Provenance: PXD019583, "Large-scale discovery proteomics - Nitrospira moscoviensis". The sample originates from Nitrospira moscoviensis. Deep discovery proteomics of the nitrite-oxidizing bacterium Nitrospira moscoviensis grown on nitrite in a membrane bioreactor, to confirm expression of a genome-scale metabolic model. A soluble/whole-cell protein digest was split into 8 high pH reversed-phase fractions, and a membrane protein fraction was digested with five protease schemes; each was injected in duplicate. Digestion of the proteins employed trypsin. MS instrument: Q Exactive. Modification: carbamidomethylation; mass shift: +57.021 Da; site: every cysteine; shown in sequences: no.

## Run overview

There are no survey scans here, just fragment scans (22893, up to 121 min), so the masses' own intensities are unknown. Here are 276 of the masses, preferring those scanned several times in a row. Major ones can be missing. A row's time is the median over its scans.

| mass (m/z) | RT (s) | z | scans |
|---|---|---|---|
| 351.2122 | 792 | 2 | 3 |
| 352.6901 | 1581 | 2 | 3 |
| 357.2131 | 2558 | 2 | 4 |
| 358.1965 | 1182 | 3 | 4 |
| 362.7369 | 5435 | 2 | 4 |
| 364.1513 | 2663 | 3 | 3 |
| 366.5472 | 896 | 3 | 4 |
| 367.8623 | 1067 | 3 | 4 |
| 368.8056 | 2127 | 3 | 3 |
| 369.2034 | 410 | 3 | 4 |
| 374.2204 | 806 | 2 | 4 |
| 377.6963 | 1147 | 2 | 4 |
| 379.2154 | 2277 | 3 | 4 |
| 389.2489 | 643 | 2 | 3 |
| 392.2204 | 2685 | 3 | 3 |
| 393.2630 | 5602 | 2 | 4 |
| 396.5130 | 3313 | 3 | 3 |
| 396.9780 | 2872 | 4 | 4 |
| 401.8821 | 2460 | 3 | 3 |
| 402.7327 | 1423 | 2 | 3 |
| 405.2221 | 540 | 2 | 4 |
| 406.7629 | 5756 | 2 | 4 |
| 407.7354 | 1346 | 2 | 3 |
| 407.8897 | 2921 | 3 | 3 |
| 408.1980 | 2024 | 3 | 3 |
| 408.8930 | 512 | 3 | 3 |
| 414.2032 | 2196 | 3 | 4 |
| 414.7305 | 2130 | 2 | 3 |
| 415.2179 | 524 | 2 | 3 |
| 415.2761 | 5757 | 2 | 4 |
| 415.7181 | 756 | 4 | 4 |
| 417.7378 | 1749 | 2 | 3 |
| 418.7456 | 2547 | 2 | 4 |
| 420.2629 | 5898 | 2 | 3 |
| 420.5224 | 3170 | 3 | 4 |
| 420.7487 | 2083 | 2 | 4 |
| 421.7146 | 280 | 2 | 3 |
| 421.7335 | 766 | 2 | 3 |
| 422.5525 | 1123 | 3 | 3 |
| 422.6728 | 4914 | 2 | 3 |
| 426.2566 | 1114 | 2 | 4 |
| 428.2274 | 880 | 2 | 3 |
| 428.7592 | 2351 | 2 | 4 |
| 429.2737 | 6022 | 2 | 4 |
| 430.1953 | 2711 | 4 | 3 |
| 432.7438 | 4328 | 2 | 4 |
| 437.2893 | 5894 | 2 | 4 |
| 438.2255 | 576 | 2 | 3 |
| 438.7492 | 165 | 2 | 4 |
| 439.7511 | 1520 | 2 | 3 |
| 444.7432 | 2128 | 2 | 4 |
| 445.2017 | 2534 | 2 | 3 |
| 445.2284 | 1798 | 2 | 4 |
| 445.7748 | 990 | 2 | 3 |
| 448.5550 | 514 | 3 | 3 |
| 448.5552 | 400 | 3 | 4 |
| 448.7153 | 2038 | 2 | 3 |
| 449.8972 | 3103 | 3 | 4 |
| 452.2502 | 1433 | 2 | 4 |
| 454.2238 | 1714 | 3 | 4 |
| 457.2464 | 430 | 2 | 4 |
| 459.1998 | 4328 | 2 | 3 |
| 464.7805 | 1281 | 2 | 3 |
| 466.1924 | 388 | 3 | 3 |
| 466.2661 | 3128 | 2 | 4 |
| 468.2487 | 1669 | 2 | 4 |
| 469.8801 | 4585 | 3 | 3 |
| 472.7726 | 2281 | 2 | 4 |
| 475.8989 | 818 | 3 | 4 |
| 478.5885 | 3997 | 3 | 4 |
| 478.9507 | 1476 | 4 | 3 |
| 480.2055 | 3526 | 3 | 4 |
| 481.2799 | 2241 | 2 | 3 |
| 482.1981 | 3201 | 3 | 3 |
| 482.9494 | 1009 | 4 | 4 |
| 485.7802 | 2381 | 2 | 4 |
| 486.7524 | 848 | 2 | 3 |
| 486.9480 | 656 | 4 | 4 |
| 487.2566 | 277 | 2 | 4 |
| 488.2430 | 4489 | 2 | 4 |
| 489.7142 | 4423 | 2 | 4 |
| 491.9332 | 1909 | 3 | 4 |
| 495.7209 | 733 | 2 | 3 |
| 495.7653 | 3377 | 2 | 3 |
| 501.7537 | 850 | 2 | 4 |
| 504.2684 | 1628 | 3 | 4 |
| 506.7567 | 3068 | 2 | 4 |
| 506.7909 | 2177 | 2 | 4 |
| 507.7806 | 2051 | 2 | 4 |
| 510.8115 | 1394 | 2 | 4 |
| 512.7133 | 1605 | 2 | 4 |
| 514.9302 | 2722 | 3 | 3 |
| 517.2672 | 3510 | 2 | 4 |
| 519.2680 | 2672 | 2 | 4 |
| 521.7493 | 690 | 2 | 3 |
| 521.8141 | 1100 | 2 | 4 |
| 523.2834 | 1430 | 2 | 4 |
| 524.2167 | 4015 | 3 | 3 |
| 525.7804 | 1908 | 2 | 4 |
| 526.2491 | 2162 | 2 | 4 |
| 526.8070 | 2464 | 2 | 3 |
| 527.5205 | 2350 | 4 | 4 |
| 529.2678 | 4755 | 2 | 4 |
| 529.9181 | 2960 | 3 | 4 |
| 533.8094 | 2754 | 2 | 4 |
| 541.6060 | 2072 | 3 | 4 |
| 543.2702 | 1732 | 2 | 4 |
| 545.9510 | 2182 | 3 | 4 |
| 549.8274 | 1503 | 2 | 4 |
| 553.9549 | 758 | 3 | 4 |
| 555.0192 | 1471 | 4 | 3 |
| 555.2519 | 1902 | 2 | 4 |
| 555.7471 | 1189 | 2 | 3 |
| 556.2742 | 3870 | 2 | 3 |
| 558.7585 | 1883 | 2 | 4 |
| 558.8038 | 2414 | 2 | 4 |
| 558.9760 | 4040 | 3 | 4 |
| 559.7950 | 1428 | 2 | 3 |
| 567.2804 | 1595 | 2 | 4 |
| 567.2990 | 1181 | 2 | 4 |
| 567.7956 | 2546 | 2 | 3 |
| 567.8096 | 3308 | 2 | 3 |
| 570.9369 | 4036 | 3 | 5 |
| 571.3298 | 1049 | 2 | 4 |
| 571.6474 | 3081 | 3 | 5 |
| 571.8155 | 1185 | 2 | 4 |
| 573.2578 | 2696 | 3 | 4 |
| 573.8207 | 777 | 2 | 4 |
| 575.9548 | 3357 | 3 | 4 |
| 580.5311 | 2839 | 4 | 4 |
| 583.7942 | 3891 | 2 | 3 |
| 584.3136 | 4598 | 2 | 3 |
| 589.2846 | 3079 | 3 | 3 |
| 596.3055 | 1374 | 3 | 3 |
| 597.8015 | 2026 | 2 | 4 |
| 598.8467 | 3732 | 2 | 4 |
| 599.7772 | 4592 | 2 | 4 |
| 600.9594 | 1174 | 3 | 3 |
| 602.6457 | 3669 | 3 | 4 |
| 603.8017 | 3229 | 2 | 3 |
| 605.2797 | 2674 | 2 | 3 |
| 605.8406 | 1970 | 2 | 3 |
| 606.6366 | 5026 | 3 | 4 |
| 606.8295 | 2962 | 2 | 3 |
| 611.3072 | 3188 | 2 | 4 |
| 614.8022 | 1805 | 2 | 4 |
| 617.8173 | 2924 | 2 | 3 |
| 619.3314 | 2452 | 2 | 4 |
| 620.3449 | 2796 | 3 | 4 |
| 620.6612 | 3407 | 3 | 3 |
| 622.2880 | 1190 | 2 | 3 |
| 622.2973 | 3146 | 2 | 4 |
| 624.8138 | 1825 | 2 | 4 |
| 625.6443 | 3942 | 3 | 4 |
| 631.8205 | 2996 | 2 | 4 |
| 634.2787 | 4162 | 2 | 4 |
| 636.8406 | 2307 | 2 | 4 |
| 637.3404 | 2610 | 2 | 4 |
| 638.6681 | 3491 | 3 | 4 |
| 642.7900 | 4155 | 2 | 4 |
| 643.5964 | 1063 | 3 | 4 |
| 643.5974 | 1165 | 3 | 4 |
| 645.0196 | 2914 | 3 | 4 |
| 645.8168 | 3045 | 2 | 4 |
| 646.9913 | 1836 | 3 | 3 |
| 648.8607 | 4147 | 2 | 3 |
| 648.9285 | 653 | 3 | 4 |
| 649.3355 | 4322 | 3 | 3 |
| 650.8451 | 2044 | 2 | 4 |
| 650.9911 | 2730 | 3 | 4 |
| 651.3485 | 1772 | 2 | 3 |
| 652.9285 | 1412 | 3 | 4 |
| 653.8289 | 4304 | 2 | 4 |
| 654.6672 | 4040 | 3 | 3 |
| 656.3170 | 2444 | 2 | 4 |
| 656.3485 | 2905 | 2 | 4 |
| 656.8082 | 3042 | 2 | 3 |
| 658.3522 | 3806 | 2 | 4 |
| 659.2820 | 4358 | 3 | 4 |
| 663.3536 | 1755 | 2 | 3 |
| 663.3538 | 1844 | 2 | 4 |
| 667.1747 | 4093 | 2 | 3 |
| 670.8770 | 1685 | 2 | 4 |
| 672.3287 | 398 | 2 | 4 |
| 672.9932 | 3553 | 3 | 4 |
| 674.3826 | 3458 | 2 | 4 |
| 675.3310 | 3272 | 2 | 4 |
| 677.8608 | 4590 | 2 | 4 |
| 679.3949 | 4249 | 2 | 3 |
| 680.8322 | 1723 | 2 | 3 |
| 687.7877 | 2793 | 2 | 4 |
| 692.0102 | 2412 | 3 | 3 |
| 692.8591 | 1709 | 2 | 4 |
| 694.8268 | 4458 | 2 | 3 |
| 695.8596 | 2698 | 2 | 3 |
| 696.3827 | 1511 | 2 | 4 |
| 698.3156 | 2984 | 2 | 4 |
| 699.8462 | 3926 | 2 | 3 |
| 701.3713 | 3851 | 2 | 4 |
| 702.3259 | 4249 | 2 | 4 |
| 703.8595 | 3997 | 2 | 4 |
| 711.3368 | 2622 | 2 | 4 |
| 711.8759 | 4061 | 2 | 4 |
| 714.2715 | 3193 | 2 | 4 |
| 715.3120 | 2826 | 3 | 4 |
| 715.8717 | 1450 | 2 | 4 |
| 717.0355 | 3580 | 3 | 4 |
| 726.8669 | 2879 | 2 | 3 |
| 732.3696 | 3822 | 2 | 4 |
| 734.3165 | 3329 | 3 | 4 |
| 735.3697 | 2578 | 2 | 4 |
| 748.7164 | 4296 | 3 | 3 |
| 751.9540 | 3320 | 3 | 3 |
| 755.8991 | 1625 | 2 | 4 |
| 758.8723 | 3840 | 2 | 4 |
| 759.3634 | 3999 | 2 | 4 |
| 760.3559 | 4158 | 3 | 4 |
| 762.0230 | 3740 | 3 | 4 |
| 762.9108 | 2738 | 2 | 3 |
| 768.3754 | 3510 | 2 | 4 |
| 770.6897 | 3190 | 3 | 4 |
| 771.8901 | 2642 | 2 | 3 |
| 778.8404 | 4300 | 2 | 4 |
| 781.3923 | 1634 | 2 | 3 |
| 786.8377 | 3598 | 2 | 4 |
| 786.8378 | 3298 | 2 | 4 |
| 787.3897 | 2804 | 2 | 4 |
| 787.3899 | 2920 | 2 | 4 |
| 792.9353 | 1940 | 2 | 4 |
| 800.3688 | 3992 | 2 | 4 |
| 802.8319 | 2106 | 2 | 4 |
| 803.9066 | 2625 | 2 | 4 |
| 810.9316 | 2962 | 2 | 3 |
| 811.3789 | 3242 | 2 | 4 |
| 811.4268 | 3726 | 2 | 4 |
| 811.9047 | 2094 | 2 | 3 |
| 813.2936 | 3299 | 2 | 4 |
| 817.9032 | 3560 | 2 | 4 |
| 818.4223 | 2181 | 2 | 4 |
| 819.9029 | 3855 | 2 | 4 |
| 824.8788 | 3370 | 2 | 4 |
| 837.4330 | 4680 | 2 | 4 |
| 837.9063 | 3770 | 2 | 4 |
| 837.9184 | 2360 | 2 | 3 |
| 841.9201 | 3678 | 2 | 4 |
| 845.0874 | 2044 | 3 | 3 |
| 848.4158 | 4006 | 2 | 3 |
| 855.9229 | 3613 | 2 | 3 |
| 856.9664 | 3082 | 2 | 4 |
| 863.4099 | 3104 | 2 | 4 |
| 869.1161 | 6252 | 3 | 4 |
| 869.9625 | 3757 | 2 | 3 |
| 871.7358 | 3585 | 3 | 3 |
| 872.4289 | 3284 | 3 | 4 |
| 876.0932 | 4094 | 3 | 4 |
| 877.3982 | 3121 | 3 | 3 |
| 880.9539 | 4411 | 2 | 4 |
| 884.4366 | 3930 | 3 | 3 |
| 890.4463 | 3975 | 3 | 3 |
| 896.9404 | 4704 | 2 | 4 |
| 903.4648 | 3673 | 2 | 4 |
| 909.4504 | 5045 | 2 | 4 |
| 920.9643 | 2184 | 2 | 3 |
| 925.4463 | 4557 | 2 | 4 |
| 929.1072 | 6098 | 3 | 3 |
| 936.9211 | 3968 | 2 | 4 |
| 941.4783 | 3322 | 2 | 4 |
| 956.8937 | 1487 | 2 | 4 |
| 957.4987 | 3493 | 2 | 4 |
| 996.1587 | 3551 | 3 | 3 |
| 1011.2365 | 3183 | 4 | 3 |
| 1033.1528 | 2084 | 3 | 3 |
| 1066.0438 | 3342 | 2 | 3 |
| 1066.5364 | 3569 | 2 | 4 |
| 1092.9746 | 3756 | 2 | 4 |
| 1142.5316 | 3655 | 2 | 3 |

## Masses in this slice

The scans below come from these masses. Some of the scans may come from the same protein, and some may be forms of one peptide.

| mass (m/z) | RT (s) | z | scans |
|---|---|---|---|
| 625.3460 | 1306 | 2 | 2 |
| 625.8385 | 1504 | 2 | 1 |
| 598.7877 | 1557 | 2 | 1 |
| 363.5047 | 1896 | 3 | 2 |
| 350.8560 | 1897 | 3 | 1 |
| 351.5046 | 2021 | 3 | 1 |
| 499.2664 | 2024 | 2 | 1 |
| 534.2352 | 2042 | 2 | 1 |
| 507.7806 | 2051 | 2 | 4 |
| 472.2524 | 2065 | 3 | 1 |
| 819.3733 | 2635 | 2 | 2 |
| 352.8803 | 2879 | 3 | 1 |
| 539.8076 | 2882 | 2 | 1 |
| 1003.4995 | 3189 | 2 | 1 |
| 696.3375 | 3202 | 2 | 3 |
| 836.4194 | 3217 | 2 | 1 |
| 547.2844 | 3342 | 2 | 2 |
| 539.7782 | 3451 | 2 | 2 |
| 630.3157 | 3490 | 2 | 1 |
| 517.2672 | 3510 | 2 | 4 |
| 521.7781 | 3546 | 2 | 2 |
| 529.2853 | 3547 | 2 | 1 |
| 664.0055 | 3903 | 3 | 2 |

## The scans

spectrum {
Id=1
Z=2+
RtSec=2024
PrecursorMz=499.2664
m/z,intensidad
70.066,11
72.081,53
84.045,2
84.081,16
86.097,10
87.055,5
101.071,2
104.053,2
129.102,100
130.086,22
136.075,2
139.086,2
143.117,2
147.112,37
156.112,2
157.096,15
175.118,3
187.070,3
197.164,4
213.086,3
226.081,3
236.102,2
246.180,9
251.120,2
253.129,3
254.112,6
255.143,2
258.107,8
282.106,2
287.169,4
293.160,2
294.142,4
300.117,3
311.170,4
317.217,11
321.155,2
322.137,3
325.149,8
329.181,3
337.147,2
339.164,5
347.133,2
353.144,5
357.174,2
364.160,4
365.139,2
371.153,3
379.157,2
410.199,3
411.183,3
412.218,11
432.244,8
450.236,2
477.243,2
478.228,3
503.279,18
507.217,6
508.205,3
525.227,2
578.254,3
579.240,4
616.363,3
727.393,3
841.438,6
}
Leading candidate: GVN(-17.03)QLADAVK (tentative, 60%); alternatively GVNQ(-17.03)LADAVK (speculative, 10%)
Annotated peaks for the first candidate:
mz,ion
72.081,Imm-V
84.045,Imm-Q-NH3
84.081,Imm-K-NH3
86.097,Imm-L/I
101.071,Imm-Q
129.102,a2
130.086,y1-NH3
139.086,b2-H2O
147.112,y1
157.096,b2
187.070,int AD
226.081,int N(-17.03)Q
236.102,b3-H2O
246.180,y2
254.112,b3
258.107,int ADA
317.217,y3
325.149,int VN(-17.03)Q
339.164,int N(-17.03)QL
357.174,int ADAV
364.160,b4-H2O
410.199,int N(-17.03)QLA
412.218,y8-H2O++
432.244,y4
477.243,b5-H2O
478.228,b5-NH3
503.279,y5
616.363,y6
727.393,y7-NH3
841.438,y8

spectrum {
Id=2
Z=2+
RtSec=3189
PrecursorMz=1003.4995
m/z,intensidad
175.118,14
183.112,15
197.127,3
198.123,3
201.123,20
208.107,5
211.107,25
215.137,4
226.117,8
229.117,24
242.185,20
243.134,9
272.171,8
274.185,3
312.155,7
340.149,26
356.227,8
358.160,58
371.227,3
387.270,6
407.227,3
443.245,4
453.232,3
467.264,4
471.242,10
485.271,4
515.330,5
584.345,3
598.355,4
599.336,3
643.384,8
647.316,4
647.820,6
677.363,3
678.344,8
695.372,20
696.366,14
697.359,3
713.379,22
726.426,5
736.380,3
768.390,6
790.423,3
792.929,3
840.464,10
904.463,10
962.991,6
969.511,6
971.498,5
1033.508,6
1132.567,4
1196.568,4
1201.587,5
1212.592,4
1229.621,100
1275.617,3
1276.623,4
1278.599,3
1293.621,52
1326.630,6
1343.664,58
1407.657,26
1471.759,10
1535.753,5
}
Leading candidate: EVELKNPYENM(+15.99)GAQLVR (firm, 99%)
Annotated peaks:
mz,ion
175.118,y1
201.123,a2
211.107,b2-H2O
215.137,int EL-CO
229.117,b2
242.185,int LK
243.134,int EL
274.185,y2
340.149,b3-H2O
356.227,int LKN
358.160,b3
371.227,int ELK
387.270,y3
443.245,a4
453.232,b4-H2O
471.242,b4
485.271,int ELKN
515.330,y4
599.336,b5
643.384,y6
647.316,y11++
647.820,y11++ iso1
695.372,b6-H2O
713.379,b6
726.426,y7-CH4SO
736.380,y13-CH4SO++
768.390,y13++
790.423,y7
840.464,y8-CH4SO
904.463,y8
969.511,y9-CH4SO
971.498,parent-CH4SO++
1033.508,y9
1132.567,y10-CH4SO
1196.568,y10
1229.621,y11-CH4SO
1275.617,y11-H2O
1276.623,y11-H2O iso1
1293.621,y11
1343.664,y12-CH4SO
1407.657,y12
1471.759,y13-CH4SO
1535.753,y13

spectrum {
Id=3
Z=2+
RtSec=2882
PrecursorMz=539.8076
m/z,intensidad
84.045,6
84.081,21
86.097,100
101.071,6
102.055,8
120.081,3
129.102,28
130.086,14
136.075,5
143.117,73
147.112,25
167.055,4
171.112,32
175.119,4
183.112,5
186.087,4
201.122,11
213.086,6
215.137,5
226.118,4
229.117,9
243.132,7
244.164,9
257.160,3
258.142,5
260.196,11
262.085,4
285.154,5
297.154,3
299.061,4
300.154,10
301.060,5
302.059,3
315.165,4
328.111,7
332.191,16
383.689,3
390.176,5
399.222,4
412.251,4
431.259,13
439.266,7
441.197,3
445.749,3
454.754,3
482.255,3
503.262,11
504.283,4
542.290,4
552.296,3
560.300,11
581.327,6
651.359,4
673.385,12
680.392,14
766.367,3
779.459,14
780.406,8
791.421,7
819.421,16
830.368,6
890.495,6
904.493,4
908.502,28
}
Leading candidate: AVEVVVAELK with a sodium ion in place of a proton (+21.982 Da) (unlocalised) (good, 90%)
Annotated peaks:
mz,ion
84.045,Imm-E-H2O
84.081,Imm-K-NH3
86.097,Imm-L/I
102.055,Imm-E
129.102,y1-H2O
130.086,y1-NH3
143.117,a2
147.112,y1
171.112,b2
201.122,int VE-CO
229.117,int VE
260.196,y2
300.154,b3
399.222,b4
445.749,y8-H2O++
454.754,y8++
482.255,y4
581.327,y5
680.392,y6
779.459,y7
791.421,a8
819.421,b8
890.495,y8-H2O
908.502,y8

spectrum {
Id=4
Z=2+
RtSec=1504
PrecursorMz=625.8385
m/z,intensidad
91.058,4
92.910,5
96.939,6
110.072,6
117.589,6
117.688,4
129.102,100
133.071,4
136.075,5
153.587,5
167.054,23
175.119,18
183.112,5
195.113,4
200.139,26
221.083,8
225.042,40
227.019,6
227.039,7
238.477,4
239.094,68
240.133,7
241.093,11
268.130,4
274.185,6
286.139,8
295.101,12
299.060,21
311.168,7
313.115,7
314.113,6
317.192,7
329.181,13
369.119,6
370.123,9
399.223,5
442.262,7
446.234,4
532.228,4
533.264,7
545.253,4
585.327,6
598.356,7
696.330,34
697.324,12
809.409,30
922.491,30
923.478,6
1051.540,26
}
Leading candidate: AKQ(+0.98)LLYSEAAR (firm, 99%)
Annotated peaks:
mz,ion
136.075,Imm-Y
175.119,y1
183.112,b2-NH3
200.139,b2
311.168,b3-H2O
317.192,y3
329.181,b3
442.262,b4
446.234,y4
533.264,y5
696.330,y6
809.409,y7
922.491,y8
1051.540,y9

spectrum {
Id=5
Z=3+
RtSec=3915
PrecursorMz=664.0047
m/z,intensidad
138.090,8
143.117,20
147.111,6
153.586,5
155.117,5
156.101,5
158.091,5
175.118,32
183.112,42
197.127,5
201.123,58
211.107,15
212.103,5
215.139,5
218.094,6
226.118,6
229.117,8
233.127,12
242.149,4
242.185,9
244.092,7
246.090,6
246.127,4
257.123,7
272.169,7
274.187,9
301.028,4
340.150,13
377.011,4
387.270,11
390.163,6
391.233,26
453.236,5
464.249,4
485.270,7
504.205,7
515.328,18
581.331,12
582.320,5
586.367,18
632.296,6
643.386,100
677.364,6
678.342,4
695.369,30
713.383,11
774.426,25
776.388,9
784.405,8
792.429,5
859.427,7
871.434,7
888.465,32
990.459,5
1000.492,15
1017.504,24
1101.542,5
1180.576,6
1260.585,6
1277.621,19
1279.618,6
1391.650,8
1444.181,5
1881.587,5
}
Against scan 2, the neutral mass is about 15.99 Da lighter. The peaks in common include scan 2's b2, b6, y1, y2, y3, y4 and y6. Shifted by that mass: that scan's y7 to 774.426, y8 to 888.465, y9 to 1017.504, y10 to 1180.576, y11 to 1277.621.
Leading candidate: EVELKNPYENMGAQLVR (firm, 99%)
Annotated peaks:
mz,ion
158.091,y1-NH3
175.118,y1
201.123,a2
211.107,b2-H2O
212.103,int NP
218.094,int NM-CO
229.117,b2
242.149,int QL
242.185,int LK
244.092,int EN
246.090,int NM
257.123,int GAQ
274.187,y2
340.150,b3-H2O
387.270,y3
390.163,int PYE
453.236,b4-H2O
485.270,int ELKN
504.205,int NPYE
515.328,y4
581.331,b5-H2O
582.320,b5-NH3
586.367,y5
643.386,y6
695.369,b6-H2O
713.383,b6
774.426,y7
792.429,b7-H2O
871.434,y8-NH3
888.465,y8
1000.492,y9-NH3
1017.504,y9
1180.576,y10
1260.585,y11-NH3
1277.621,y11
1391.650,y12

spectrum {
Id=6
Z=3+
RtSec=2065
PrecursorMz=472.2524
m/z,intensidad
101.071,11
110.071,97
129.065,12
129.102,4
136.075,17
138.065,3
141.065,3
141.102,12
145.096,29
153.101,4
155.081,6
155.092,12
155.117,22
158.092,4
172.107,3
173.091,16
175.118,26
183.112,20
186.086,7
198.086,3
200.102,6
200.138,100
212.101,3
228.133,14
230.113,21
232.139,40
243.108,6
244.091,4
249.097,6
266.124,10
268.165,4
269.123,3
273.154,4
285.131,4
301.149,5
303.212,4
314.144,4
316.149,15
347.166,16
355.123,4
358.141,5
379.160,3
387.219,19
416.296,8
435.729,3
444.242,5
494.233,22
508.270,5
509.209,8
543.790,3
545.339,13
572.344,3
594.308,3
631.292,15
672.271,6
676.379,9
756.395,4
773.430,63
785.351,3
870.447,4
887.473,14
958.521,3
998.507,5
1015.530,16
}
Leading candidate: NITAGANPMEIKR (firm, 99%)
Annotated peaks:
mz,ion
158.092,y1-NH3
175.118,y1
200.102,int AGA
200.138,a2
212.101,int TAG-H2O
228.133,b2
230.113,int TAG
243.108,int GAN
301.149,int TAGA
303.212,y2
314.144,int AGAN
358.141,int PME
387.219,y6++
416.296,y3
435.729,y7-NH3++
444.242,y7++
508.270,y9++
543.790,y10++
545.339,y4
594.308,y11++
676.379,y5
773.430,y6
870.447,y7-NH3
887.473,y7
998.507,y9-NH3
1015.530,y9

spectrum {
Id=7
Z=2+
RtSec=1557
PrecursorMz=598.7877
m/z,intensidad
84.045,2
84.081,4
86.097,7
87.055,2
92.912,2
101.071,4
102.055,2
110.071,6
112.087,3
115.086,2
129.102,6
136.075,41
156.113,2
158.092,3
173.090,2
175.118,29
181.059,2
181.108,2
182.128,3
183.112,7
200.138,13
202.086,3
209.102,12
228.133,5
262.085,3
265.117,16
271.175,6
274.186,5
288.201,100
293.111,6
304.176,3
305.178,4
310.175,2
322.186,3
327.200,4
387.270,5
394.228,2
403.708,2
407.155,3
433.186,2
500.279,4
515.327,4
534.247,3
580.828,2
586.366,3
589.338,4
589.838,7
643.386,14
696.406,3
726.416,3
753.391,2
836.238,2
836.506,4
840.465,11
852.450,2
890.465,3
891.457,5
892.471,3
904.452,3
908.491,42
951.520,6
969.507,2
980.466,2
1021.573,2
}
Relative to scan 2, the neutral mass is about 809.42 Da lighter. The peaks in common include that scan's y1, y2, y3, y4 and y6.
Leading candidate: YENM(+15.99)GAQLVR (firm, 99%)
Annotated peaks:
mz,ion
84.045,Imm-E-H2O
86.097,Imm-L/I
87.055,Imm-N
101.071,Imm-Q
102.055,Imm-E
112.087,Imm-R-NH3
136.075,Imm-Y
158.092,y1-NH3
175.118,y1
265.117,a2
274.186,y2
293.111,b2
387.270,y3
407.155,b3
515.327,y4
586.366,y5
643.386,y6
840.465,y8-CH4SO
969.507,y9-CH4SO

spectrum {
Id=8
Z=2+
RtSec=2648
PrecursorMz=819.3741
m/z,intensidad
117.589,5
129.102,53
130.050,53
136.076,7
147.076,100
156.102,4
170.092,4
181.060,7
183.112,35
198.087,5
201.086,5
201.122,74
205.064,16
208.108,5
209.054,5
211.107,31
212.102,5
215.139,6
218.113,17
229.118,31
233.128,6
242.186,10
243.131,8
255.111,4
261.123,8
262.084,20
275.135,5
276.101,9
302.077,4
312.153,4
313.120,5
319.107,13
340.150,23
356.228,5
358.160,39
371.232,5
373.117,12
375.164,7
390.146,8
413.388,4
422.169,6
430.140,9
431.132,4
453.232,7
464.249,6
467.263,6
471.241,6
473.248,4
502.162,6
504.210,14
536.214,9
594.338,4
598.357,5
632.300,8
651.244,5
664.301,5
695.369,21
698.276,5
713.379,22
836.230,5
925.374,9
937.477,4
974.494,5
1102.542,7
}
Compared with scan 2, this peptide measures about 368.25 Da lighter. The peaks in common include that scan's b2, b3, b4 and b6. Shifted by that mass: scan 2's y4 to 147.076 (y1 here), y6 to 275.135 (y3 here), y7 to 422.169 (y4 here), y8 to 536.214 (y5 here), y11 to 925.374 (y8 here).
Leading candidate: EVELKNPYENM(+15.99)GAQ (firm, 99%)
Annotated peaks:
mz,ion
130.050,y1-NH3
136.076,Imm-Y
147.076,y1
201.086,y2-NH3
201.122,a2
205.064,int M(+15.99)G
211.107,b2-H2O
212.102,int NP
215.139,int EL-CO
218.113,y2
229.118,b2
233.128,int PY-CO
242.186,int LK
243.131,int EL
261.123,int PY
262.084,int NM(+15.99)
275.135,y3
276.101,int M(+15.99)GA
319.107,int NM(+15.99)G
340.150,b3-H2O
356.228,int LKN
358.160,b3
375.164,int NPY
390.146,int NM(+15.99)GA
422.169,y4
453.232,b4-H2O
471.241,b4
504.210,int NPYE
536.214,y5
651.244,int PYENM(+15.99)
695.369,b6-H2O
713.379,b6
925.374,y8
1102.542,b9

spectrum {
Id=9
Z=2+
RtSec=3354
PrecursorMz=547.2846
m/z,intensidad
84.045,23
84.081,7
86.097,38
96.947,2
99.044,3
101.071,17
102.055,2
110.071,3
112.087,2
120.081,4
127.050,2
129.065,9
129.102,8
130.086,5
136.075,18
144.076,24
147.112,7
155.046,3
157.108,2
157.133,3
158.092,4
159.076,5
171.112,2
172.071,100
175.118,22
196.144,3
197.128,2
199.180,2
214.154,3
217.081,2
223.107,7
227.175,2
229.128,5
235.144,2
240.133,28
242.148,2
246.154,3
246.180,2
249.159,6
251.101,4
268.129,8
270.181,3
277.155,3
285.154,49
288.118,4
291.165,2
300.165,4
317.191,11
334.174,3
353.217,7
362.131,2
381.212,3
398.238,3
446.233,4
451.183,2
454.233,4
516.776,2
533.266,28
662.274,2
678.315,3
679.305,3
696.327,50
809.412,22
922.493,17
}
Relative to scan 4, the neutral mass is about 157.11 Da lighter. Recurring here: that scan's y1, y3, y4, y5, y6, y7 and y8. Moved by the same mass: scan 4's b3 to 172.071 (b1 here), b4 to 285.154 (b2 here).
Leading candidate: (+43.01)-QLLYSEAAR (good, 85%)
Annotated peaks:
mz,ion
84.045,Imm-E-H2O
86.097,Imm-L/I
101.071,Imm-Q
102.055,Imm-E
112.087,Imm-R-NH3
136.075,Imm-Y
144.076,a1
157.108,y1-H2O
158.092,y1-NH3
172.071,b1
175.118,y1
199.180,int LL-CO
217.081,int SE
223.107,int YS-CO
227.175,int LL
229.128,y2-NH3
246.154,y2
249.159,int LY-CO
251.101,int YS
268.129,b2-NH3
277.155,int LY
285.154,b2
288.118,int SEA
300.165,y3-NH3
317.191,y3
381.212,b3-NH3
398.238,b3
446.233,y4
451.183,int YSEA
533.266,y5
678.315,y6-H2O
679.305,y6-NH3
696.327,y6
809.412,y7
922.493,y8

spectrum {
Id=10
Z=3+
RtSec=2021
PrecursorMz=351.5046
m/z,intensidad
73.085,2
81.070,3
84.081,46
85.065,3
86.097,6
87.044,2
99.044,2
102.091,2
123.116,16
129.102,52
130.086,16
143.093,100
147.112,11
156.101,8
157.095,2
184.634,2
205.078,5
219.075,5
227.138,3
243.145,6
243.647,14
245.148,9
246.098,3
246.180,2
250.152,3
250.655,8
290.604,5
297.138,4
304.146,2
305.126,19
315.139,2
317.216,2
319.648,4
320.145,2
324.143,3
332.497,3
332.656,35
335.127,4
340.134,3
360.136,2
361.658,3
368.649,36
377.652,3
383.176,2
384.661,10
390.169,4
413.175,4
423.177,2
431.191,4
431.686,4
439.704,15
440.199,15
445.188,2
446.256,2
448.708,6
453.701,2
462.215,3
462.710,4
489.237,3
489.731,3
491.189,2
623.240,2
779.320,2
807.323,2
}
Leading candidate: not identified

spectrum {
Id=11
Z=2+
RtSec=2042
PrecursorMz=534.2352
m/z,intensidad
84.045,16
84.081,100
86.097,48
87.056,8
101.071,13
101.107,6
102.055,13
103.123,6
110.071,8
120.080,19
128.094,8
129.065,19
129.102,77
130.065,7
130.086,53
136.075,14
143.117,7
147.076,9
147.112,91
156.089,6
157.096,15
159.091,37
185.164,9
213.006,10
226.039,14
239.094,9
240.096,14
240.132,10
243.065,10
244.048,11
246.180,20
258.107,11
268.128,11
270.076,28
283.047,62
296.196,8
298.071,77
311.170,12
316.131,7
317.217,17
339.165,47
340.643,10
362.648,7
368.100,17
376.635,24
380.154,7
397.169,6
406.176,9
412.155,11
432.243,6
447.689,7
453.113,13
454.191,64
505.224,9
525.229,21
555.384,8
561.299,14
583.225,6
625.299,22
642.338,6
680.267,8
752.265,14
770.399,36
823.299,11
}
Leading candidate: GVNQLADAVK, carrying an iron(III) ion in place of three protons (+52.911 Da) at an undetermined site (speculative, 25%)
Annotated peaks:
mz,ion
84.045,Imm-Q-NH3
84.081,Imm-K-NH3
86.097,Imm-L/I
87.056,Imm-N
101.071,Imm-Q
101.107,Imm-K
129.102,a2
130.086,y1-NH3
147.112,y1
157.096,b2
246.180,y2
317.217,y3
447.689,y8-NH3++
525.229,parent-H2O++

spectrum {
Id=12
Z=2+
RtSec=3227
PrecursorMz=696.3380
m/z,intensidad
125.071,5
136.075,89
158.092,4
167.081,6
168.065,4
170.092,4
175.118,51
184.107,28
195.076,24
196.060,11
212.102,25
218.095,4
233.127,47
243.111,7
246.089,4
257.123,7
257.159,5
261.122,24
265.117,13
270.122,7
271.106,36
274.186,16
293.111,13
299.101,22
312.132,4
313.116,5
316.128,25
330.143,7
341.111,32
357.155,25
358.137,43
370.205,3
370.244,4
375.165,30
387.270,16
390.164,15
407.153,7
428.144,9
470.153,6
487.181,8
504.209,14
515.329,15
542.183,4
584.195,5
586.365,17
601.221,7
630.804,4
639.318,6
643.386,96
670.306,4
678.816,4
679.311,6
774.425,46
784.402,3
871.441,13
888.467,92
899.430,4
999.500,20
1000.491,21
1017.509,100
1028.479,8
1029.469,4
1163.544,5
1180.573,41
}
Relative to scan 5, this peptide measures about 598.33 Da lighter. Recurring here: scan 5's y3, y4, y5, y6, y7, y8, y9 and y10.
Leading candidate: NPYENMGAQLVR (firm, 99%)
Annotated peaks:
mz,ion
136.075,Imm-Y
158.092,y1-NH3
175.118,y1
184.107,a2
195.076,b2-NH3
212.102,b2
218.095,int NM-CO
233.127,int PY-CO
246.089,int NM
257.123,int GAQ
257.159,y2-NH3
261.122,int PY
265.117,int YE-CO
274.186,y2
293.111,int YE
357.155,b3-H2O
358.137,b3-NH3
370.205,int GAQL
370.244,y3-NH3
375.165,b3
387.270,y3
390.164,int PYE
407.153,int YEN
487.181,b4-NH3
504.209,b4
515.329,y4
586.365,y5
601.221,b5-NH3
630.804,y11-NH3++
639.318,y11++
643.386,y6
774.425,y7
871.441,y8-NH3
888.467,y8
999.500,y9-H2O
1000.491,y9-NH3
1017.509,y9
1163.544,y10-NH3
1180.573,y10

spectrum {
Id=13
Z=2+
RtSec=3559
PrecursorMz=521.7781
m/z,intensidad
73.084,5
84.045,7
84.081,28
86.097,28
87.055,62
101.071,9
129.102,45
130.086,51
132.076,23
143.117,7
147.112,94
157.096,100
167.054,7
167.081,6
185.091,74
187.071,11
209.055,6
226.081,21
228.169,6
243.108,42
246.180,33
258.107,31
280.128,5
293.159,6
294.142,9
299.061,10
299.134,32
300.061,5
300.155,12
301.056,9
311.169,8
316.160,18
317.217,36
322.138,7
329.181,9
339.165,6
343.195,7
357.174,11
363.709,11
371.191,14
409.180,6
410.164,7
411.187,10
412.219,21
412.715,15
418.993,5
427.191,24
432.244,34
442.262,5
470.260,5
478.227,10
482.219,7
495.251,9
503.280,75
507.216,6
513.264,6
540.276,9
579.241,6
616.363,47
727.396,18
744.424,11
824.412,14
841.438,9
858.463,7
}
Leading candidate: (+27.99)-GVNQLADAVK (fair, 80%)
Annotated peaks:
mz,ion
84.045,Imm-Q-NH3
84.081,Imm-K-NH3
86.097,Imm-L/I
87.055,Imm-N
101.071,Imm-Q
129.102,y1-H2O
130.086,y1-NH3
147.112,y1
157.096,a2
167.081,b2-H2O
185.091,b2
187.071,int AD
228.169,y2-H2O
243.108,int NQ
246.180,y2
258.107,int ADA
299.134,b3
300.155,int LAD
317.217,y3
357.174,int ADAV
363.709,y7-H2O++
371.191,int LADA
409.180,b4-H2O
410.164,b4-NH3
427.191,b4
432.244,y4
470.260,y9-H2O++
503.280,y5
513.264,parent-NH3++
540.276,b5
616.363,y6
727.396,y7-NH3
744.424,y7
841.438,y8-NH3
858.463,y8

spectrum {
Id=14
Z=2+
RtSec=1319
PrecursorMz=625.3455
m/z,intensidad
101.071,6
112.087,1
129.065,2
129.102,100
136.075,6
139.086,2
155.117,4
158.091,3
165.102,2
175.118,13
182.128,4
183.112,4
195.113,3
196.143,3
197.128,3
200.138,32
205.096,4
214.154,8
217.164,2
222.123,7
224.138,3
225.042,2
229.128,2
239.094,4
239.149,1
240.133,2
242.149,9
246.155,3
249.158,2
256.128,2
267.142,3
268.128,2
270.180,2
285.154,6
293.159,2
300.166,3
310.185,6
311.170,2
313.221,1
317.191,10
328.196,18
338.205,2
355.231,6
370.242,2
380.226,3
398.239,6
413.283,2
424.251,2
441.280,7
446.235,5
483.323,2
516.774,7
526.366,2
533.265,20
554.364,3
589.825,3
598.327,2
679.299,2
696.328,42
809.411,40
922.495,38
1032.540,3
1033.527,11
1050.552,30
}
Compared with scan 4, this peptide measures about 0.99 Da lighter. The peaks in common include scan 4's b2, y1, y3, y4, y5, y6, y7 and y8. Shifted by that mass: scan 4's b3 to 328.196, b4 to 441.280, y9 to 1050.552.
Leading candidate: AKQLLYSEAAR (firm, 99%)
Annotated peaks:
mz,ion
101.071,Imm-Q
112.087,Imm-R-NH3
136.075,Imm-Y
158.091,y1-NH3
175.118,y1
182.128,b2-H2O
183.112,b2-NH3
200.138,b2
214.154,int QL-CO
229.128,y2-NH3
242.149,int QL
246.155,y2
300.166,y3-NH3
310.185,b3-H2O
311.170,b3-NH3
317.191,y3
328.196,b3
355.231,int QLL
370.242,int KQL
413.283,a4
424.251,b4-NH3
441.280,b4
446.235,y4
483.323,int KQLL
516.774,y9-H2O++
526.366,a5
533.265,y5
554.364,b5
589.825,y10++
679.299,y6-NH3
696.328,y6
809.411,y7
922.495,y8
1032.540,y9-H2O
1033.527,y9-NH3
1050.552,y9

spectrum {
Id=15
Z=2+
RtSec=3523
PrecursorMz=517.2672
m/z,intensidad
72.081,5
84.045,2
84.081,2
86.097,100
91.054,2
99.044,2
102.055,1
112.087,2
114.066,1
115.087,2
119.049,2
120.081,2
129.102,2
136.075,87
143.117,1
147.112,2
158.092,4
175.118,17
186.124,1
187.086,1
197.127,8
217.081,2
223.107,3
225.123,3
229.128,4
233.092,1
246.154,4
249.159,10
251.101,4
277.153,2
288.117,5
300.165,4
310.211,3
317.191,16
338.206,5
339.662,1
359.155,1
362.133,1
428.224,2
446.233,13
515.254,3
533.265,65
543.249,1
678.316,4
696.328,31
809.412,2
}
Relative to scan 9, this peptide measures about 60.03 Da lighter. Recurring here: scan 9's y1, y2, y3, y4, y5, y6 and y7. Moved by the same mass: scan 9's b2 to 225.123, b3 to 338.206.
Leading candidate: (-17.03)-QLLYSEAAR (firm, 99%)
Annotated peaks:
mz,ion
84.045,a1
86.097,Imm-L/I
102.055,Imm-E
112.087,Imm-R-NH3
136.075,Imm-Y
158.092,y1-NH3
175.118,y1
197.127,a2
217.081,int SE
223.107,int YS-CO
225.123,b2
229.128,y2-NH3
233.092,int YS-H2O
246.154,y2
249.159,int LY-CO
251.101,int YS
277.153,int LY
288.117,int SEA
300.165,y3-NH3
310.211,a3
317.191,y3
338.206,b3
339.662,y6-H2O++
359.155,int SEAA
428.224,y4-H2O
446.233,y4
515.254,y5-H2O
533.265,y5
678.316,y6-H2O
696.328,y6
809.412,y7

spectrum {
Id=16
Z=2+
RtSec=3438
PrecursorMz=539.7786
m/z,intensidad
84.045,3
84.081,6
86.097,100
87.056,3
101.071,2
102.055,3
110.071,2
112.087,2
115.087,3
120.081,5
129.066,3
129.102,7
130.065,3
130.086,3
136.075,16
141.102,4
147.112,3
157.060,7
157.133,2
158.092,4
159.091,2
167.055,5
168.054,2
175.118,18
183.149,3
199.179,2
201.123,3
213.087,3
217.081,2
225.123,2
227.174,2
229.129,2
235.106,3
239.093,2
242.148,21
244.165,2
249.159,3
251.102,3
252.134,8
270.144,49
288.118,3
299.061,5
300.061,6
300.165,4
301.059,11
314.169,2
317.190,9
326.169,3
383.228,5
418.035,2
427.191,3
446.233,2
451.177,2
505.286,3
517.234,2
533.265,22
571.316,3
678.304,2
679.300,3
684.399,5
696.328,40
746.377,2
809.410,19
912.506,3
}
Against scan 9, the neutral mass is about 15.01 Da lighter. Recurring here: that scan's y1, y3, y4, y5, y6 and y7. Shifted by that mass: scan 9's b1 to 157.060, b2 to 270.144, b3 to 383.228.
Leading candidate: (+27.99)-QLLYSEAAR (good, 90%)
Annotated peaks:
mz,ion
84.045,Imm-E-H2O
86.097,Imm-L/I
101.071,Imm-Q
102.055,Imm-E
112.087,Imm-R-NH3
129.066,a1
136.075,Imm-Y
157.060,b1
158.092,y1-NH3
175.118,y1
199.179,int LL-CO
217.081,int SE
227.174,int LL
229.129,y2-NH3
242.148,a2
251.102,int YS
252.134,b2-H2O
270.144,b2
288.118,int SEA
300.165,y3-NH3
317.190,y3
383.228,b3
446.233,y4
451.177,int YSEA
533.265,y5
679.300,y6-NH3
696.328,y6
809.410,y7

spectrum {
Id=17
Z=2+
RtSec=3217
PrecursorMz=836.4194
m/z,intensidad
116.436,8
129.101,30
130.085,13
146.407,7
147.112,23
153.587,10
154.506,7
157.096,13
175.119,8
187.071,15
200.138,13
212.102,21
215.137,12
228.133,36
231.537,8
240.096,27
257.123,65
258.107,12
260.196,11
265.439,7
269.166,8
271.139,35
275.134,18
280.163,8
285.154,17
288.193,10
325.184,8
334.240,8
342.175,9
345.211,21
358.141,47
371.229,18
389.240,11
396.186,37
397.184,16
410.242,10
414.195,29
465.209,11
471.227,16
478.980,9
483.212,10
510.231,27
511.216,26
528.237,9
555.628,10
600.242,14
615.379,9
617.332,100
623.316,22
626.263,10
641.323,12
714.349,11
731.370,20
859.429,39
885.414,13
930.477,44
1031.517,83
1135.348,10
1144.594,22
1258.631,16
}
Leading candidate: EGAK(+27.99)NITAGANPMEIK (good, 90%)
Annotated peaks:
mz,ion
129.101,y1-H2O
130.085,y1-NH3
147.112,y1
187.071,b2
200.138,int AK(+27.99)-CO
212.102,int NP
215.137,int IT
228.133,int AK(+27.99)
240.096,b3-H2O
258.107,b3
260.196,y2
271.139,int K(+27.99)N
285.154,int GAK(+27.99)
342.175,int AK(+27.99)N
358.141,int PME
371.229,y3-H2O
389.240,y3
396.186,b4-H2O
414.195,b4
471.227,int PMEI
510.231,b5-H2O
511.216,b5-NH3
528.237,b5
617.332,y5
623.316,b6-H2O
641.323,b6
714.349,y6-NH3
731.370,y6
859.429,y8
930.477,y9
1031.517,y10
1144.594,y11
1258.631,y12

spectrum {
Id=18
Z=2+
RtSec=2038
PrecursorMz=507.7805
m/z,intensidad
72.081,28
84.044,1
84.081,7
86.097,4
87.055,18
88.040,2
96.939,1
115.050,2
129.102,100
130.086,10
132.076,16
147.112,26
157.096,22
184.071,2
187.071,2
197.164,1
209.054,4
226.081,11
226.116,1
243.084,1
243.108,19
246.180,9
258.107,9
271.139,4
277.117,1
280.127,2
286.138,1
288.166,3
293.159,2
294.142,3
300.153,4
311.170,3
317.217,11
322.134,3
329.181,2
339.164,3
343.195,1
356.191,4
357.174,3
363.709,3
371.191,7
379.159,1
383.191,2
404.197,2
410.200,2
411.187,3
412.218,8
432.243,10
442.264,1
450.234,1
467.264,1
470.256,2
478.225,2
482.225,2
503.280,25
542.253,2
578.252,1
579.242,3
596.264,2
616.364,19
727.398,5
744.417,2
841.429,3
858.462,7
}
Leading candidate: GVNQLADAVK (firm, 99%)
Annotated peaks:
mz,ion
72.081,Imm-V
84.044,Imm-Q-NH3
84.081,Imm-K-NH3
86.097,Imm-L/I
87.055,Imm-N
88.040,Imm-D
129.102,a2
130.086,y1-NH3
147.112,y1
157.096,b2
187.071,int AD
243.108,int NQ
246.180,y2
258.107,int ADA
271.139,b3
286.138,int DAV
300.153,int LAD
317.217,y3
356.191,int NQL
357.174,int ADAV
363.709,y7-H2O++
371.191,int LADA
432.243,y4
503.280,y5
616.364,y6
727.398,y7-NH3
744.417,y7
858.462,y8

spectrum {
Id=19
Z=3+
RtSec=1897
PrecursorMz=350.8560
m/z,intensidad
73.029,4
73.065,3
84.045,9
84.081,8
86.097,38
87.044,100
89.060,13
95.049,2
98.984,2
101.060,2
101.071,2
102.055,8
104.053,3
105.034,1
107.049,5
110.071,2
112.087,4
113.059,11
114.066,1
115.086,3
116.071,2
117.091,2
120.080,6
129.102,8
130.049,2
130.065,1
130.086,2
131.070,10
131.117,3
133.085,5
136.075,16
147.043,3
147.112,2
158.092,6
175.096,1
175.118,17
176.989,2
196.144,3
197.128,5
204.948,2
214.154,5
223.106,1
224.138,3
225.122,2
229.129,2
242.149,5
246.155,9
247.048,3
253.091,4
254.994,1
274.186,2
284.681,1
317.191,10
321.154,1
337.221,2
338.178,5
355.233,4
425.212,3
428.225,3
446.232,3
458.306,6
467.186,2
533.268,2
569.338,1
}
Relative to scan 15, this peptide measures about 17.03 Da heavier. Recurring here: that scan's y1, y2, y3, y4 and y5. Moved by the same mass: scan 15's b2 to 242.149, b3 to 355.233.
Leading candidate: QLLYSEAAR (firm, 99%)
Annotated peaks:
mz,ion
84.045,Imm-E-H2O
86.097,Imm-L/I
101.071,a1
102.055,Imm-E
112.087,Imm-R-NH3
136.075,Imm-Y
158.092,y1-NH3
175.118,y1
214.154,a2
224.138,b2-H2O
225.122,b2-NH3
229.129,y2-NH3
242.149,b2
246.155,y2
317.191,y3
337.221,b3-H2O
355.233,b3
428.225,y4-H2O
446.232,y4
533.268,y5

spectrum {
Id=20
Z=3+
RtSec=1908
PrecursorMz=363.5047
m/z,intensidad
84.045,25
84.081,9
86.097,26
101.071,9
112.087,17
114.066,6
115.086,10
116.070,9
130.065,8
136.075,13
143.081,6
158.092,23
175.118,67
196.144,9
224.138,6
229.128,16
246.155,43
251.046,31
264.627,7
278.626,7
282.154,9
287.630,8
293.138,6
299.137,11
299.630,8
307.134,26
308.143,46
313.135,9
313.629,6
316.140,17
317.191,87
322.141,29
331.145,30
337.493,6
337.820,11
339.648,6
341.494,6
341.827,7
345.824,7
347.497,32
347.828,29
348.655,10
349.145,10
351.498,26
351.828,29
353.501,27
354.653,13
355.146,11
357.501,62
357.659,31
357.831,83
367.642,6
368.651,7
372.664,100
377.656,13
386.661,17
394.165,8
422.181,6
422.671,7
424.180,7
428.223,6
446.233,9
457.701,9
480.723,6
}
Against scan 19, the neutral mass is about 37.95 Da heavier. The peaks in common include that scan's y1, y2 and y3.
Leading candidate: QLLYSEAAR with a calcium ion in place of two protons (+37.947 Da); the site is not settled (good, 90%)
Annotated peaks:
mz,ion
84.045,Imm-Q-NH3
86.097,Imm-L/I
101.071,a1
112.087,Imm-R-NH3
136.075,Imm-Y
158.092,y1-NH3
175.118,y1
224.138,b2-H2O
229.128,y2-NH3
246.155,y2
317.191,y3
357.501,parent-H2O+++
357.831,parent-NH3+++
367.642,y6++
424.180,y7++
480.723,y8++

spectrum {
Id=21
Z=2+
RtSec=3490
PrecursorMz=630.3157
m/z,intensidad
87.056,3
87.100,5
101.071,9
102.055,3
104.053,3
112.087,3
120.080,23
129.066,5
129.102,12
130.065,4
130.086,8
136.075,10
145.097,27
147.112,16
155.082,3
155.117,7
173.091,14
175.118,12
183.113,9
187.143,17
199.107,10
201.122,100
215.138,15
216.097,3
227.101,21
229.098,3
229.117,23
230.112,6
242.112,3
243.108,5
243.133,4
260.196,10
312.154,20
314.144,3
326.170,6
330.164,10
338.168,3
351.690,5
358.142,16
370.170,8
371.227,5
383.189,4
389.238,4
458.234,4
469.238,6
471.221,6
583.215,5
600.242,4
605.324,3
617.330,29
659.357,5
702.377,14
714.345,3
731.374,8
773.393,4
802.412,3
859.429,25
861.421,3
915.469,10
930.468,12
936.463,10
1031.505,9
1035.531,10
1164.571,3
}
Compared with scan 17, the neutral mass is about 412.21 Da lighter. Shared peaks include that scan's y1, y2, y3, y5, y6, y8, y9 and y10. Moved by the same mass: that scan's b6 to 229.117 (b2 here).
Leading candidate: N(+0.98)ITAGANPMEIK (firm, 98%)
Annotated peaks:
mz,ion
87.056,Imm-N
101.071,int AG-CO
102.055,Imm-E
104.053,Imm-M
129.066,int AG
129.102,y1-H2O
130.086,y1-NH3
145.097,int TA-CO
147.112,y1
155.082,int TA-H2O
173.091,int TA
187.143,int IT-CO
201.122,a2
215.138,int IT
229.098,int PM
229.117,b2
230.112,int TAG
243.108,int GAN
243.133,int EI
260.196,y2
312.154,b3-H2O
314.144,int AGAN
330.164,b3
358.142,int PME
371.227,y3-H2O
383.189,b4-H2O
389.238,y3
617.330,y5
714.345,y6-NH3
731.374,y6
802.412,y7
859.429,y8
930.468,y9
1031.505,y10

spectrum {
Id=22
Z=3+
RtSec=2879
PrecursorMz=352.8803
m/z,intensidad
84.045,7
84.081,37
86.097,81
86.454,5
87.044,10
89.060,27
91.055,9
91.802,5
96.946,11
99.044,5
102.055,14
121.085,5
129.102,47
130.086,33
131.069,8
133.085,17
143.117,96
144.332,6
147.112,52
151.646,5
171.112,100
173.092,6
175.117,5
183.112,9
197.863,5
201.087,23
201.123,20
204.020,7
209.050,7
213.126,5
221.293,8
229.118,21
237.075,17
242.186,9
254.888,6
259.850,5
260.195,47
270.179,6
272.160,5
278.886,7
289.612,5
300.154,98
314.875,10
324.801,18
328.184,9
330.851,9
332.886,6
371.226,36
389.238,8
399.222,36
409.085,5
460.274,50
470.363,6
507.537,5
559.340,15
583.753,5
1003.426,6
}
Relative to scan 3, this peptide measures about 21.98 Da lighter. Recurring here: scan 3's b2, b3, b4, y1 and y2. Moved by the same mass: that scan's y4 to 460.274, y5 to 559.340.
Leading candidate: AVEVVVAELK (firm, 99%)
Annotated peaks:
mz,ion
84.045,Imm-E-H2O
84.081,Imm-K-NH3
86.097,Imm-L/I
102.055,Imm-E
129.102,y1-H2O
130.086,y1-NH3
143.117,a2
147.112,y1
171.112,b2
173.092,int AE-CO
201.087,int AE
201.123,int VE-CO
229.118,int VE
242.186,y2-H2O
260.195,y2
270.179,int VVA
272.160,a3
300.154,b3
328.184,int VEV
371.226,y3-H2O
389.238,y3
399.222,b4
460.274,y4
559.340,y5

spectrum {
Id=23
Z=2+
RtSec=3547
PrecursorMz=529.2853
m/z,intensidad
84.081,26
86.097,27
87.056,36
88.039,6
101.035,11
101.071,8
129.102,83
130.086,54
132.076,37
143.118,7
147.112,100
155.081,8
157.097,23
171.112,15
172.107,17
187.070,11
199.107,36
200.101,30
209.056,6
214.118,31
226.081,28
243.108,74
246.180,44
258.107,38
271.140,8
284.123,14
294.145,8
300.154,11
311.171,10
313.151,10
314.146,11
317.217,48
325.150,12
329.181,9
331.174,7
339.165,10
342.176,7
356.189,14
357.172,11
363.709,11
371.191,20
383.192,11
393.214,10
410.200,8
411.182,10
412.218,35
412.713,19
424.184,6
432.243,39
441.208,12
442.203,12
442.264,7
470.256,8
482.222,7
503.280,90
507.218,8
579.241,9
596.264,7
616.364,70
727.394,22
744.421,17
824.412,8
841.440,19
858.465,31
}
Compared with scan 18, this peptide measures about 43.01 Da heavier. The peaks in common include scan 18's y1, y2, y3, y4, y5, y6, y7 and y8. Shifted by that mass: scan 18's b2 to 200.101, b3 to 314.146.
Leading candidate: (+43.01)-GVNQLADAVK (good, 85%)
Annotated peaks:
mz,ion
84.081,Imm-K-NH3
86.097,Imm-L/I
87.056,Imm-N
88.039,Imm-D
101.035,b1
101.071,Imm-Q
129.102,y1-H2O
130.086,y1-NH3
143.118,int AV-CO
147.112,y1
171.112,int AV
172.107,a2
187.070,int AD
200.101,b2
214.118,int VN
243.108,int NQ
246.180,y2
258.107,int ADA
300.154,int LAD
314.146,b3
317.217,y3
342.176,int VNQ
356.189,int NQL
363.709,y7-H2O++
371.191,int LADA
432.243,y4
442.203,b4
503.280,y5
616.364,y6
727.394,y7-NH3
744.421,y7
841.440,y8-NH3
858.465,y8

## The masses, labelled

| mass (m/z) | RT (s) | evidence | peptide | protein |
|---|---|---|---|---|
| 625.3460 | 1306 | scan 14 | AKQLLYSEAAR | groEL |
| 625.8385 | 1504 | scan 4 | AKQ(+0.98)LLYSEAAR | groEL |
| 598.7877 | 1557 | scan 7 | YENM(+15.99)GAQLVR | groEL |
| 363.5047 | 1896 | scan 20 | QLLYSEAAR, carrying a calcium ion in place of two protons (+37.947 Da) at an undetermined site | groEL |
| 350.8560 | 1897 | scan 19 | QLLYSEAAR | groEL |
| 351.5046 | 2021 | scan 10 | unknown | - |
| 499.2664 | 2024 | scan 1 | GVN(-17.03)QLADAVK (uncertain) | groEL, if the peptide is right |
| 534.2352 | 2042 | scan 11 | GVNQLADAVK, carrying an iron(III) ion in place of three protons (+52.911 Da) at an undetermined site (only a guess) | groEL, if the peptide is right |
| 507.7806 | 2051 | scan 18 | GVNQLADAVK | groEL |
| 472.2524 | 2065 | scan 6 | NITAGANPMEIKR | groEL |
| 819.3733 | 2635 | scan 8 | EVELKNPYENM(+15.99)GAQ | groEL |
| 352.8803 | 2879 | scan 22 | AVEVVVAELK | groEL |
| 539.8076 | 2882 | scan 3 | AVEVVVAELK, carrying a sodium ion in place of a proton (+21.982 Da) at an undetermined site | groEL |
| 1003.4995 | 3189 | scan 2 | EVELKNPYENM(+15.99)GAQLVR | groEL |
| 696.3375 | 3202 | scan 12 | NPYENMGAQLVR | groEL |
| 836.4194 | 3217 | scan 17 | EGAK(+27.99)NITAGANPMEIK | groEL |
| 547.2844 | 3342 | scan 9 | (+43.01)-QLLYSEAAR | groEL |
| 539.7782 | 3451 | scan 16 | (+27.99)-QLLYSEAAR | groEL |
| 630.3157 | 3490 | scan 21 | N(+0.98)ITAGANPMEIK | groEL |
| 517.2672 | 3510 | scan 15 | (-17.03)-QLLYSEAAR | groEL |
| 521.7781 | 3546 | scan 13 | (+27.99)-GVNQLADAVK (uncertain) | groEL, if the peptide is right |
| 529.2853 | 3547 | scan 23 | (+43.01)-GVNQLADAVK | groEL |
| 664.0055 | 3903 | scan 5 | EVELKNPYENMGAQLVR | groEL |

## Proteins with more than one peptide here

- Scans 2, 3, 4, 5, 6, 7, 8, 9, 12, 14, 15, 16, 17, 18, 19, 20, 21, 22 and 23: 11 peptides of Chaperonin GroEL (groEL, A0A0K2G9S5). These scans cover residues 2-12, 18-27, 58-74, 101-117 and 122-131 of its 545 residues. Scans 1, 11 and 13 may belong here too.